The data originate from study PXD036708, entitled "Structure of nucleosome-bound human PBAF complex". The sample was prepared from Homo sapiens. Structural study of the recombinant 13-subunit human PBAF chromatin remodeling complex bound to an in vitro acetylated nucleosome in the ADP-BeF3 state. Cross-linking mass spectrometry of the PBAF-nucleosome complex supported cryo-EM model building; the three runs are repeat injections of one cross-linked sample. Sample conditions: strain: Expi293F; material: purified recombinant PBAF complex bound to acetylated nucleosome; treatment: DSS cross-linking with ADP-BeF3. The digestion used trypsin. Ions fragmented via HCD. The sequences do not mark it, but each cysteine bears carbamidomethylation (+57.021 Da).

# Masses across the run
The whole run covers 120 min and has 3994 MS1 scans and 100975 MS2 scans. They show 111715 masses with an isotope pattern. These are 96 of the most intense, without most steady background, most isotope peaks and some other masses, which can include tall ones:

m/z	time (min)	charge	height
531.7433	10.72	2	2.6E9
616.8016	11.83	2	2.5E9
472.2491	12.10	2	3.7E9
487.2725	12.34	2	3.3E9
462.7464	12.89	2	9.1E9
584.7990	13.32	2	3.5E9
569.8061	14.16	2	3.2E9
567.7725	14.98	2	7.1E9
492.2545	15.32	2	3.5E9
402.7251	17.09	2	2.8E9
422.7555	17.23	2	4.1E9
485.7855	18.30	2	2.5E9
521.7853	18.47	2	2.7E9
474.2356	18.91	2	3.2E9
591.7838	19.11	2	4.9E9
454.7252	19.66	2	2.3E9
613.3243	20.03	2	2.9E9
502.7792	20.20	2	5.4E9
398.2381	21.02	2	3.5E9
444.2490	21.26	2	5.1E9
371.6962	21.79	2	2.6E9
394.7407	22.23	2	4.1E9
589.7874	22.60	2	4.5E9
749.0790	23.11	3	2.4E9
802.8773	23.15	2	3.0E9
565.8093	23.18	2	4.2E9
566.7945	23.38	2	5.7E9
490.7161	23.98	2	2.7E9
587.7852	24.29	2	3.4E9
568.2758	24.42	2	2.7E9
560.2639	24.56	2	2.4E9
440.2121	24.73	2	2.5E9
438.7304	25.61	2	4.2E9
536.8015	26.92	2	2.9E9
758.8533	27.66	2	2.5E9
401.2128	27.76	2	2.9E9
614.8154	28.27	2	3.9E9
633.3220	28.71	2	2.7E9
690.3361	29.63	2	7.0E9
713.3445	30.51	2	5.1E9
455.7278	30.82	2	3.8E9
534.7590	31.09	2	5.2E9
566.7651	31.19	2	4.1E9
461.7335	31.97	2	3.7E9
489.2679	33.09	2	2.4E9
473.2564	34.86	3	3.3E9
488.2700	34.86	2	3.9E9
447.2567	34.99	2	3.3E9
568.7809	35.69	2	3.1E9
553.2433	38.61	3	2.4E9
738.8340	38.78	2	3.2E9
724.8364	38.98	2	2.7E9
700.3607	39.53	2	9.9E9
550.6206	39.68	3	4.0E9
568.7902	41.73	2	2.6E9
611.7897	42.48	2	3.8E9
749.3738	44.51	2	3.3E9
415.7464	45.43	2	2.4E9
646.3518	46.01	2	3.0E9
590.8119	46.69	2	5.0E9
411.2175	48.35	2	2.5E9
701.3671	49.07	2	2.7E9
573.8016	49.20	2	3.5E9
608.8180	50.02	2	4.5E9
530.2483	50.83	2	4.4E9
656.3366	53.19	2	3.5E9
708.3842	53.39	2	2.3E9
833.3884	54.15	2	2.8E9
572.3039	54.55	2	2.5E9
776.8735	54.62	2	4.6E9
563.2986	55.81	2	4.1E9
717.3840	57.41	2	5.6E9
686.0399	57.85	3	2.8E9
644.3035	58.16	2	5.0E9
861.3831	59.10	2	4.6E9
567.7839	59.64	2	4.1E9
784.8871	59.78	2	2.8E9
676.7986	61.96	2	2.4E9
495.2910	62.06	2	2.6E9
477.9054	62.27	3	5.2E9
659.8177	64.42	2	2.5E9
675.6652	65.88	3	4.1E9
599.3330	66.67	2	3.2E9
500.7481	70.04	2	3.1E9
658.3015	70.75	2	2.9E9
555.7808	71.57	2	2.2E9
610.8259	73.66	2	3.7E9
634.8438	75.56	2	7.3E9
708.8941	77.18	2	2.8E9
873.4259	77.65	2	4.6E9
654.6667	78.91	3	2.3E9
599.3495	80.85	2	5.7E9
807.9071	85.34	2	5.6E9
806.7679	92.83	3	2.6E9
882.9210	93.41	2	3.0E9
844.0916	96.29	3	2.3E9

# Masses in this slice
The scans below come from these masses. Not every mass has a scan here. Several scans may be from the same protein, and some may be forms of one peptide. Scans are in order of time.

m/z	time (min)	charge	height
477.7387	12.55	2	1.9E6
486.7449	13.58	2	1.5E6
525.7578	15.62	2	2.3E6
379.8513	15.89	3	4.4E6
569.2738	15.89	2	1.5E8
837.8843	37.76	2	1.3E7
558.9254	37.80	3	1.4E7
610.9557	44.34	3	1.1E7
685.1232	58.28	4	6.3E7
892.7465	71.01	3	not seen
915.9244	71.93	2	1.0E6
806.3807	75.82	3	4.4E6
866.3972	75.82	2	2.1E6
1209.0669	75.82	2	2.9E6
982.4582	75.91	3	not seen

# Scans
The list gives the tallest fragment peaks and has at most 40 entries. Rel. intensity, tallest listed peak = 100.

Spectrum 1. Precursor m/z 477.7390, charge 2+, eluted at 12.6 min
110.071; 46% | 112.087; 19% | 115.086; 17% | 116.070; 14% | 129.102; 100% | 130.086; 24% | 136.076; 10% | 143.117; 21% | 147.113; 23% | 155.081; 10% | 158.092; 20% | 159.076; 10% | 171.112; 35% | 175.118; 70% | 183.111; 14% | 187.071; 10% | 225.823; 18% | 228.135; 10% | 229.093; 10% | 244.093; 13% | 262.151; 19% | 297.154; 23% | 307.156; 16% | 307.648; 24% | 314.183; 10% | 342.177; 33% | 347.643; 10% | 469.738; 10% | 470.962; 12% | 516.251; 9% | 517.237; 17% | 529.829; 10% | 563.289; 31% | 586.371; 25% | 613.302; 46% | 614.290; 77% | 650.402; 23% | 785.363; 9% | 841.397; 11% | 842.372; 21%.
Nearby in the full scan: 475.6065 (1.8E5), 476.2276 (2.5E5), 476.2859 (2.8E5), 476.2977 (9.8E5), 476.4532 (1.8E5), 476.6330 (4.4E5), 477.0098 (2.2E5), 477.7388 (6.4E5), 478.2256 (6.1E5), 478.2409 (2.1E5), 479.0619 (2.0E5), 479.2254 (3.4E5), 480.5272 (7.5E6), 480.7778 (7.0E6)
Peptide: LGGNPGT[Dehydrated]NSR
How sure: favoured, 75%
Next best: LGGNPGTNS[Dehydrated]R [outside chance, 10%]; something else [outside chance, 15%]
Source protein: SWI/SNF-related matrix-associated actin-dependent regulator of chromatin subfamily E member 1 (SMARCE1, Q969G3)
Fragment matches (first sequence):
- 112.087: Imm-R-NH3
- 143.117: a2
- 158.092: y1-NH3
- 171.112: b2
- 175.118: y1
- 228.135: b3
- 229.093: int. GGN
- 262.151: y2
- 307.156: y6^2+
- 314.183: a4
- 342.177: b4
- 516.251: y5
- 613.302: y6
- 841.397: y9

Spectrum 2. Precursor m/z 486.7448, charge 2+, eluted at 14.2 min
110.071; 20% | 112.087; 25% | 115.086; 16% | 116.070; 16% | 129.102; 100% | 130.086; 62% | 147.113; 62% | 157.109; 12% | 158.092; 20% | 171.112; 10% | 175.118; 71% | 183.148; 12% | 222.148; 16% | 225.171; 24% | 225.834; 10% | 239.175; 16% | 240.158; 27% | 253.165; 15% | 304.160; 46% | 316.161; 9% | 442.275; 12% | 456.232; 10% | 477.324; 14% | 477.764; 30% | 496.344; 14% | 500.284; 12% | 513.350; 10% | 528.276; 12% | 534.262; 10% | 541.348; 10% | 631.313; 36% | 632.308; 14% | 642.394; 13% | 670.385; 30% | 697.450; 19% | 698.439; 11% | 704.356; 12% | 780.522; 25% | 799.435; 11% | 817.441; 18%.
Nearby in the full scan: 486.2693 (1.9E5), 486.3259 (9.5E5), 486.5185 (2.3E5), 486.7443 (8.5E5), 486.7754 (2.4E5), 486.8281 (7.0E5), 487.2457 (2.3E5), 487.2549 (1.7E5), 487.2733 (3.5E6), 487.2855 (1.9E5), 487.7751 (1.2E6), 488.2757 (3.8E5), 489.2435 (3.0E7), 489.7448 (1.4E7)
Peptide: LGGNPGTNSR
How sure: probable, 90%
Source protein: SWI/SNF-related matrix-associated actin-dependent regulator of chromatin subfamily E member 1 (SMARCE1, Q969G3)
Fragment matches:
- 112.087: Imm-R-NH3
- 157.109: y1-H2O
- 158.092: y1-NH3
- 171.112: b2
- 175.118: y1
- 316.161: y6^2+
- 534.262: y5
- 631.313: y6

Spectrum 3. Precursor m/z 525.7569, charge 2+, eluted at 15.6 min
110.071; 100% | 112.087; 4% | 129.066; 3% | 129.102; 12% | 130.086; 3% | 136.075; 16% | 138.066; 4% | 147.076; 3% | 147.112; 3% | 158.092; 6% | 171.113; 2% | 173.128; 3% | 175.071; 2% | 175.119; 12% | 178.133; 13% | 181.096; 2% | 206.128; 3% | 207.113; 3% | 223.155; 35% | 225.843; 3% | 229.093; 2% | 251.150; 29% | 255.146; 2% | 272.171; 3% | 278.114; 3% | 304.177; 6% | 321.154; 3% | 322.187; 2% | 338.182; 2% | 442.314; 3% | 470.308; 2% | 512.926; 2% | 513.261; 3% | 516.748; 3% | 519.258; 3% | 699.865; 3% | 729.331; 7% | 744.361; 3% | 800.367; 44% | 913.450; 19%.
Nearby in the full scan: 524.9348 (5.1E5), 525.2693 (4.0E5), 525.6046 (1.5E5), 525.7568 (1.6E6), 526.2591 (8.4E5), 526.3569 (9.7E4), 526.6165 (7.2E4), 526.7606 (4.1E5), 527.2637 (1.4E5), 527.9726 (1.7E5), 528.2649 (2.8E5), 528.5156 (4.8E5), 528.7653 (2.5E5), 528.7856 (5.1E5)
Peptide: HLAYNNYR
How sure: secure, 99%
Source protein: SWI/SNF-related matrix-associated actin-dependent regulator of chromatin subfamily E member 1 (SMARCE1, Q969G3)
Fragment matches:
- 110.071: Imm-H
- 112.087: Imm-R-NH3
- 136.075: Imm-Y
- 158.092: y1-NH3
- 175.119: y1
- 223.155: a2
- 229.093: int. NN
- 251.150: b2
- 278.114: int. YN
- 304.177: b3-H2O
- 321.154: y2-NH3
- 322.187: b3
- 338.182: y2
- 516.748: prec-H2O^2+
- 729.331: y5
- 800.367: y6
- 913.450: y7

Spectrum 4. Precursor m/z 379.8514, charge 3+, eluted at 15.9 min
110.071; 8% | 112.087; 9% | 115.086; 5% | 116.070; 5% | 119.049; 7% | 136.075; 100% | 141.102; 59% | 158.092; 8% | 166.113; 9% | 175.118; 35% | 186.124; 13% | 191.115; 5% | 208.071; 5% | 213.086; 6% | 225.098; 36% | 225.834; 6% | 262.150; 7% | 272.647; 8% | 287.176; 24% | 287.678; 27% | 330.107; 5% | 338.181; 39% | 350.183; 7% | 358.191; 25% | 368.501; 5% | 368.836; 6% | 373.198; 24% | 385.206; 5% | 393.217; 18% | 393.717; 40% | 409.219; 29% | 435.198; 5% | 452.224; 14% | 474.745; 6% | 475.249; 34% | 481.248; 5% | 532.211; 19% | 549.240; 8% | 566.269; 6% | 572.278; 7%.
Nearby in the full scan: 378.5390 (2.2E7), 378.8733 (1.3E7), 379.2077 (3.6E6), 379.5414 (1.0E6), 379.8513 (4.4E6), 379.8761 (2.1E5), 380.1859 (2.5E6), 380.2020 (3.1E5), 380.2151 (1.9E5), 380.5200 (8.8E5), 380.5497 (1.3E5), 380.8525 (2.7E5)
Against scan 3, the neutral mass is about 87.03 Da heavier. The peaks in common include that scan's y1. Shifted by that mass: scan 3's b2 to 338.181 (b3 here), b3 to 409.219 (b4 here).
Peptide: SHLAYNNYR
How sure: secure, 99%
Source protein: SWI/SNF-related matrix-associated actin-dependent regulator of chromatin subfamily E member 1 (SMARCE1, Q969G3)
Fragment matches:
- 110.071: Imm-H
- 112.087: Imm-R-NH3
- 136.075: Imm-Y
- 158.092: y1-NH3
- 175.118: y1
- 225.098: b2
- 338.181: b3
- 409.219: b4
- 435.198: y3-NH3
- 452.224: y3
- 549.240: y4-NH3
- 566.269: y4
- 572.278: b5

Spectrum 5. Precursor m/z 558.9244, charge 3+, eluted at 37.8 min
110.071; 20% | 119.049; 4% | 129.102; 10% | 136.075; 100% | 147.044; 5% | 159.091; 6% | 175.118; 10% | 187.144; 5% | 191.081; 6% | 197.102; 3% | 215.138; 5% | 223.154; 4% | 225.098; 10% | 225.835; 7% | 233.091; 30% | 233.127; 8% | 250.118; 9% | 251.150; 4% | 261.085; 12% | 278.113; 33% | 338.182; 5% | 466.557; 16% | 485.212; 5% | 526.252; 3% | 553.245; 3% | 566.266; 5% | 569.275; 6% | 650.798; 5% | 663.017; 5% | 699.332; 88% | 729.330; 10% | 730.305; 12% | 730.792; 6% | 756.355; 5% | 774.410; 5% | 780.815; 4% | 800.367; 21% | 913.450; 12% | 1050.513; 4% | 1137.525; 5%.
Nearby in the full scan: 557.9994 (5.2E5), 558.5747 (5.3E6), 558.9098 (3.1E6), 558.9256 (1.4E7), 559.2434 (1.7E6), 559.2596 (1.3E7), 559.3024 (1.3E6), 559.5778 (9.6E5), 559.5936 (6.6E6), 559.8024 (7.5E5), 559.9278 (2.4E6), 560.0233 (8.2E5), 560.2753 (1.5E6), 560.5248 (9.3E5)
Compared with scan 3, this peptide measures about 624.25 Da heavier. Shared peaks include scan 3's y1, y2, y5, y6 and y7.
Peptide: YNPYSHLAYNNYR
How sure: secure, 99%
Source protein: SWI/SNF-related matrix-associated actin-dependent regulator of chromatin subfamily E member 1 (SMARCE1, Q969G3)
Fragment matches:
- 110.071: Imm-H
- 136.075: Imm-Y
- 175.118: y1
- 197.102: int. SH-CO
- 223.154: int. HL-CO
- 225.098: int. SH
- 250.118: a2
- 251.150: int. HL
- 261.085: b2-NH3
- 278.113: b2
- 338.182: y2
- 466.557: y11^3+
- 485.212: int. PYSH
- 553.245: prec-NH3^3+
- 566.266: y4
- 569.275: y9^2+
- 699.332: y11^2+
- 729.330: y5
- 756.355: y12^2+
- 800.367: y6
- 913.450: y7
- 1050.513: y8

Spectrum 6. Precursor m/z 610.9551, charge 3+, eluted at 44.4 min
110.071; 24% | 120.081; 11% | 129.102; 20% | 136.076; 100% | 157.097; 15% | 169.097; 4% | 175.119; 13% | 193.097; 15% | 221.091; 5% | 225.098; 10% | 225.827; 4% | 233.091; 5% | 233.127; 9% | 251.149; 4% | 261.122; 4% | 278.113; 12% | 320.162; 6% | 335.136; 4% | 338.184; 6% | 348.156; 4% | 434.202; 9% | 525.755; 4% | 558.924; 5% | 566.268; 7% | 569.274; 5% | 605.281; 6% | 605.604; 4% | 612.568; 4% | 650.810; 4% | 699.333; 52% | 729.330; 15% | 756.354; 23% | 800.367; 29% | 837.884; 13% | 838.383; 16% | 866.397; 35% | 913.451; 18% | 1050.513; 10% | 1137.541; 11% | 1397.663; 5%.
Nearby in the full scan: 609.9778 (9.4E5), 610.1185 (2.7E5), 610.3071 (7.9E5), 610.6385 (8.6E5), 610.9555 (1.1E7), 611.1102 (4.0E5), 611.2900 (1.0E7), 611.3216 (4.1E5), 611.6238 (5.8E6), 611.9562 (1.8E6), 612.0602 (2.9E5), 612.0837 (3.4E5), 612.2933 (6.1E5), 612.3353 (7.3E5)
Relative to scan 5, the neutral mass is about 156.09 Da heavier. Shared peaks include that scan's y4, y5, y6, y7, y8, y9^2+, y11^2+ and y12^2+. Shifted by that mass: that scan's b2 to 434.202 (b4 here).
Peptide: VGYNPYSHLAYNNYR
How sure: secure, 99%
Source protein: SWI/SNF-related matrix-associated actin-dependent regulator of chromatin subfamily E member 1 (SMARCE1, Q969G3)
Fragment matches:
- 110.071: Imm-H
- 129.102: a2
- 136.076: Imm-Y
- 157.097: b2
- 175.119: y1
- 193.097: int. GY-CO
- 221.091: int. GY
- 225.098: int. SH
- 233.127: int. PY-CO
- 251.149: int. HL
- 261.122: int. PY
- 278.113: int. YN
- 320.162: b3
- 335.136: int. GYN
- 338.184: y2
- 348.156: int. PYS
- 434.202: b4
- 525.755: y8^2+
- 558.924: y13^3+
- 566.268: y4
- 569.274: y9^2+
- 605.281: prec-NH3^3+
- 650.810: y10^2+
- 699.333: y11^2+
- 729.330: y5
- 756.354: y12^2+
- 800.367: y6
- 837.884: y13^2+
- 838.383: y13^2+ isotope
- 866.397: y14^2+
- 913.451: y7
- 1050.513: y8
- 1137.541: y9
- 1397.663: y11

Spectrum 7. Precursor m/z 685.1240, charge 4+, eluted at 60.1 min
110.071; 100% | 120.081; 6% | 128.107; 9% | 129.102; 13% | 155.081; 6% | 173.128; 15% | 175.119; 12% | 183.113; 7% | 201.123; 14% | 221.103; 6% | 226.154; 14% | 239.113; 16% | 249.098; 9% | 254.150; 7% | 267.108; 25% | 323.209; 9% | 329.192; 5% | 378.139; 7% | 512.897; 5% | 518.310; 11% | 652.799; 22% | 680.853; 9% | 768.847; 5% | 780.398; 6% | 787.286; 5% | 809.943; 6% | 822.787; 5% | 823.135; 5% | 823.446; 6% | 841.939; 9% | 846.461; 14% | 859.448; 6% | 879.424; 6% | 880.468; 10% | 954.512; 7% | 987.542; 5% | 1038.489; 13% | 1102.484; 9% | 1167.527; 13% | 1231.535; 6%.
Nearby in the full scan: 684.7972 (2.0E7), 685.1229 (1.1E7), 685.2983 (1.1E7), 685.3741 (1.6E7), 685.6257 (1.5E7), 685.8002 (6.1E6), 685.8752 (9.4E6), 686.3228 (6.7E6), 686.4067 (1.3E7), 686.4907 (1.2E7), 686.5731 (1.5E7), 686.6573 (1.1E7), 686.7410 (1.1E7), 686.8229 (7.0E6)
Peptide: VTASSGITIPKPPKPPDKPLM[Oxidation]PYMR
How sure: favoured, 65%
Next best: VTASSGITIPKPPKPPDKPLMPYM[Oxidation]R [outside chance, 25%]
Source protein: SWI/SNF-related matrix-associated actin-dependent regulator of chromatin subfamily E member 1 (SMARCE1, Q969G3)
Fragment matches (first sequence):
- 173.128: a2
- 175.119: y1
- 183.113: b2-H2O
- 201.123: b2
- 254.150: b3-H2O
- 323.209: int. PKP
- 809.943: y14-CH4SO^2+
- 822.787: y22^3+
- 841.939: y14^2+
- 846.461: y23^3+
- 859.448: y7-CH4SO
- 954.512: y16^2+
- 987.542: y8-CH4SO

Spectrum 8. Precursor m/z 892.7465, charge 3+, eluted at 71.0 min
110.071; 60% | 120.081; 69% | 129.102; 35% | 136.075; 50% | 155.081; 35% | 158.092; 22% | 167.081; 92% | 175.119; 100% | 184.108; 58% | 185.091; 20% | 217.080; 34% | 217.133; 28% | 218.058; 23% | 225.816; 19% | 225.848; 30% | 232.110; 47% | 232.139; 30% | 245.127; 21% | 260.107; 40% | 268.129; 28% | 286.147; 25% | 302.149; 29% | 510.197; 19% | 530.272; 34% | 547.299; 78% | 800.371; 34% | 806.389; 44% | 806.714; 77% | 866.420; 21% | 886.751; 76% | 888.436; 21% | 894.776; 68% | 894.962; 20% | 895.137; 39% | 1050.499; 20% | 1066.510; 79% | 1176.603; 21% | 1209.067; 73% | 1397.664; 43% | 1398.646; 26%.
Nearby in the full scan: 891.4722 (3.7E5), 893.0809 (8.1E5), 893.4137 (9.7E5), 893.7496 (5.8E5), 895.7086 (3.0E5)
Compared with scan 6, this peptide measures about 845.37 Da heavier. Shared peaks include scan 6's y1, y6, y8 and y11.
Peptide: QMPSTPGFVGYNPYSHLAYNNYR
How sure: probable, 85%
Next best: something else [outside chance, 15%]
Source protein: SWI/SNF-related matrix-associated actin-dependent regulator of chromatin subfamily E member 1 (SMARCE1, Q969G3)
Fragment matches:
- 110.071: Imm-H
- 120.081: Imm-F
- 136.075: Imm-Y
- 155.081: int. PG
- 158.092: y1-NH3
- 167.081: int. PS-H2O
- 175.119: y1
- 185.091: int. PS
- 232.110: a2
- 260.107: b2
- 302.149: int. PGF
- 800.371: y6
- 886.751: prec-H2O^3+
- 1050.499: y8
- 1066.510: y18^2+
- 1209.067: y21^2+
- 1397.664: y11

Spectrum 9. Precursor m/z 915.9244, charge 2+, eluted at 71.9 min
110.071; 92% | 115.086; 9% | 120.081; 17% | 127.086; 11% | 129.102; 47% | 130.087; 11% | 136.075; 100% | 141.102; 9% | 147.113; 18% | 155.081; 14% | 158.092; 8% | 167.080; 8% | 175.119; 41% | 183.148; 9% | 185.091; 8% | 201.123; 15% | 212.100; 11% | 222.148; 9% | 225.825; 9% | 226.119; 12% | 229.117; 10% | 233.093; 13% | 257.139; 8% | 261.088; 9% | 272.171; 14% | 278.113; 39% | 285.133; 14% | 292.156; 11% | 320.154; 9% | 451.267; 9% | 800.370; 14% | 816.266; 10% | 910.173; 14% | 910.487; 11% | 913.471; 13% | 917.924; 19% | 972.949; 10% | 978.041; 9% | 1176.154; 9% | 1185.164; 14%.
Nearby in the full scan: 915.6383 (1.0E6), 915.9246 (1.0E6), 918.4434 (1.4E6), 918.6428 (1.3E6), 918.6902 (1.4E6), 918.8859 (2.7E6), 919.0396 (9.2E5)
Peptide: VGYNPYSHLAYNNYR
How sure: outside chance, 35%
Next best: something else [favoured, 65%]
Source protein: SWI/SNF-related matrix-associated actin-dependent regulator of chromatin subfamily E member 1 (SMARCE1, Q969G3), if the peptide is right
Fragment matches:
- 110.071: Imm-H
- 129.102: a2
- 136.075: Imm-Y
- 158.092: y1-NH3
- 175.119: y1
- 278.113: int. YN
- 800.370: y6

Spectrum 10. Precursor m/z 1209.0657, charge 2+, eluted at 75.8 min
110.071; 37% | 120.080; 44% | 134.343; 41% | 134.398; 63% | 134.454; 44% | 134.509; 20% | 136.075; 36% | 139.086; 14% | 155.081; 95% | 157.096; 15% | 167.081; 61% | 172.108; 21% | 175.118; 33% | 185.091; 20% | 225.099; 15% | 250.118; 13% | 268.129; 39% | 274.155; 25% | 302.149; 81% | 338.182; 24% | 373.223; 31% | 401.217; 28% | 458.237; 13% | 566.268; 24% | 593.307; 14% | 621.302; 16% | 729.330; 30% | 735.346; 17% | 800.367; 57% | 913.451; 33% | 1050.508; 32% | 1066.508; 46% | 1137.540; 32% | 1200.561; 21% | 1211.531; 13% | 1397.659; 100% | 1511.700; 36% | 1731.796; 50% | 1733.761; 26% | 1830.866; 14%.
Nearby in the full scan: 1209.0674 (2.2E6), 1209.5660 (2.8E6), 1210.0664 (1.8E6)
Against scan 8, this peptide measures about 259.10 Da lighter. The peaks in common include that scan's y1, y6, y8, y11 and y18^2+.
Peptide: PSTPGFVGYNPYSHLAYNNYR
How sure: secure, 99%
Source protein: SWI/SNF-related matrix-associated actin-dependent regulator of chromatin subfamily E member 1 (SMARCE1, Q969G3)
Fragment matches:
- 110.071: Imm-H
- 120.080: Imm-F
- 136.075: Imm-Y
- 155.081: int. PG
- 157.096: a2
- 167.081: b2-H2O
- 175.118: y1
- 185.091: b2
- 225.099: int. SH
- 268.129: b3-H2O
- 302.149: int. PGF
- 338.182: y2
- 401.217: int. PGFV
- 458.237: int. PGFVG
- 566.268: y4
- 621.302: int. PGFVGY
- 729.330: y5
- 800.367: y6
- 913.451: y7
- 1050.508: y8
- 1066.508: y18^2+
- 1137.540: y9
- 1200.561: prec-NH3^2+
- 1397.659: y11
- 1511.700: y12
- 1731.796: y14
- 1830.866: y15

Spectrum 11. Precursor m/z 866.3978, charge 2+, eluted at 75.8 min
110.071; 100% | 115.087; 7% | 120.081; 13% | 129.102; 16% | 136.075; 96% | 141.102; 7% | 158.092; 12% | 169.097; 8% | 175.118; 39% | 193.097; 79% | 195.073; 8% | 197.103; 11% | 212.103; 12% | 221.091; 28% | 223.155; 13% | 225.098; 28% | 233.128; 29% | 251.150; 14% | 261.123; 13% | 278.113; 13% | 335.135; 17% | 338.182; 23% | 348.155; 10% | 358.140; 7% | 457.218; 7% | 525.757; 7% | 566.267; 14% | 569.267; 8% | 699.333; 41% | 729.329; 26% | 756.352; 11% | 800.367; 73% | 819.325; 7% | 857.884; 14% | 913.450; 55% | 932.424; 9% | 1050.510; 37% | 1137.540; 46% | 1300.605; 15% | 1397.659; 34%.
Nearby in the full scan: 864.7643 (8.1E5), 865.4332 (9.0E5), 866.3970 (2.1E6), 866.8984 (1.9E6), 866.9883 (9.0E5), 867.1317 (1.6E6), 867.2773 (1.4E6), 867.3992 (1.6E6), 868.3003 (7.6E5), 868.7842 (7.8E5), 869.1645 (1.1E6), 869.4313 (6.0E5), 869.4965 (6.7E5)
Against scan 5, the neutral mass is about 57.03 Da heavier. The peaks in common include that scan's y2, y4, y5, y6, y7, y8, y11^2+ and y12^2+. Moved by the same mass: that scan's b2 to 335.135 (b3 here).
Peptide: GYNPYSHLAYNNYR
How sure: secure, 99%
Source protein: SWI/SNF-related matrix-associated actin-dependent regulator of chromatin subfamily E member 1 (SMARCE1, Q969G3)
Fragment matches:
- 110.071: Imm-H
- 136.075: Imm-Y
- 158.092: y1-NH3
- 175.118: y1
- 193.097: a2
- 197.103: int. SH-CO
- 212.103: int. NP
- 221.091: b2
- 223.155: int. HL-CO
- 225.098: int. SH
- 233.128: int. PY-CO
- 251.150: int. HL
- 261.123: int. PY
- 278.113: int. YN
- 335.135: b3
- 338.182: y2
- 348.155: int. PYS
- 525.757: y8^2+
- 566.267: y4
- 699.333: y11^2+
- 729.329: y5
- 756.352: y12^2+
- 800.367: y6
- 857.884: prec-NH3^2+
- 913.450: y7
- 932.424: b8
- 1050.510: y8
- 1137.540: y9
- 1300.605: y10
- 1397.659: y11

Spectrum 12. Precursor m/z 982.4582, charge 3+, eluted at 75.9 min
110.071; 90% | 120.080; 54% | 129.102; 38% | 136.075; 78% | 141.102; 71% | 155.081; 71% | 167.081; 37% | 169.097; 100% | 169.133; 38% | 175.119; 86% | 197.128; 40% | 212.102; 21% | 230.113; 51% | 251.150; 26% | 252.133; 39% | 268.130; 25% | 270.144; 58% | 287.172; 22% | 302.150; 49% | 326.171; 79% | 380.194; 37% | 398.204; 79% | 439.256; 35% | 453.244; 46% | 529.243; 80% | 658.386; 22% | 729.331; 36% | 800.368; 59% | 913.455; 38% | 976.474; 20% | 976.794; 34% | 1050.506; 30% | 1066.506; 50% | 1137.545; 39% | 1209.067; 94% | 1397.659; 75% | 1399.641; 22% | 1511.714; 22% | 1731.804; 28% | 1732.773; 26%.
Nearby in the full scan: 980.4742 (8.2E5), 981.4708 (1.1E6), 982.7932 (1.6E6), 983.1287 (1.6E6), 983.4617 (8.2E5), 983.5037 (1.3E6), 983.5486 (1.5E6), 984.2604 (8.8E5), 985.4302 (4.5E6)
Compared with scan 8, the neutral mass is about 269.14 Da heavier. Recurring here: that scan's y1, y6, y8, y11, y18^2+ and y21^2+. Moved by the same mass: scan 8's b2 to 529.243 (b5 here).
Peptide: PATQMPSTPGFVGYNPYSHLAYNNYR
How sure: secure, 99%
Source protein: SWI/SNF-related matrix-associated actin-dependent regulator of chromatin subfamily E member 1 (SMARCE1, Q969G3)
Fragment matches:
- 110.071: Imm-H
- 120.080: Imm-F
- 136.075: Imm-Y
- 141.102: a2
- 155.081: int. PG
- 169.097: b2
- 175.119: y1
- 212.102: int. NP
- 230.113: int. TQ
- 251.150: int. HL
- 252.133: b3-H2O
- 270.144: b3
- 302.150: int. PGF
- 380.194: b4-H2O
- 398.204: b4
- 529.243: b5
- 729.331: y5
- 800.368: y6
- 913.455: y7
- 976.794: prec-NH3^3+
- 1050.506: y8
- 1066.506: y18^2+
- 1137.545: y9
- 1209.067: y21^2+
- 1397.659: y11
- 1511.714: y12
- 1731.804: y14

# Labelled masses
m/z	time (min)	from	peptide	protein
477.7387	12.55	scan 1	LGGNPGT[Dehydrated]NSR (site uncertain)	SMARCE1
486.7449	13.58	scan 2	LGGNPGTNSR	SMARCE1
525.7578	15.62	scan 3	HLAYNNYR	SMARCE1
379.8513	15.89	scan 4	SHLAYNNYR	SMARCE1
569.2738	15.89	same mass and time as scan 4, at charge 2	SHLAYNNYR	SMARCE1
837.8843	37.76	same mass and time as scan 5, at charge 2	YNPYSHLAYNNYR	SMARCE1
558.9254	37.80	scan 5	YNPYSHLAYNNYR	SMARCE1
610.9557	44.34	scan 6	VGYNPYSHLAYNNYR	SMARCE1
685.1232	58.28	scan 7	VTASSGITIPKPPKPPDKPLM[Oxidation]PYMR (site uncertain)	SMARCE1
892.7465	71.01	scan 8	QMPSTPGFVGYNPYSHLAYNNYR	SMARCE1
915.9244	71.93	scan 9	VGYNPYSHLAYNNYR (only a guess)	SMARCE1, if the peptide is right
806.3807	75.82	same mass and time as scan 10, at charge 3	PSTPGFVGYNPYSHLAYNNYR	SMARCE1
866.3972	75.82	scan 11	GYNPYSHLAYNNYR	SMARCE1
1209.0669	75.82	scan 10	PSTPGFVGYNPYSHLAYNNYR	SMARCE1
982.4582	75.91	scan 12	PATQMPSTPGFVGYNPYSHLAYNNYR	SMARCE1

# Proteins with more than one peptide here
- Scans 1, 2, 3, 4, 5, 6, 7, 8, 10, 11 and 12: 10 peptides of SWI/SNF-related matrix-associated actin-dependent regulator of chromatin subfamily E member 1 (SMARCE1, Q969G3). These scans cover residues 15-75 of its 411 residues. Scan 9 may belong here too.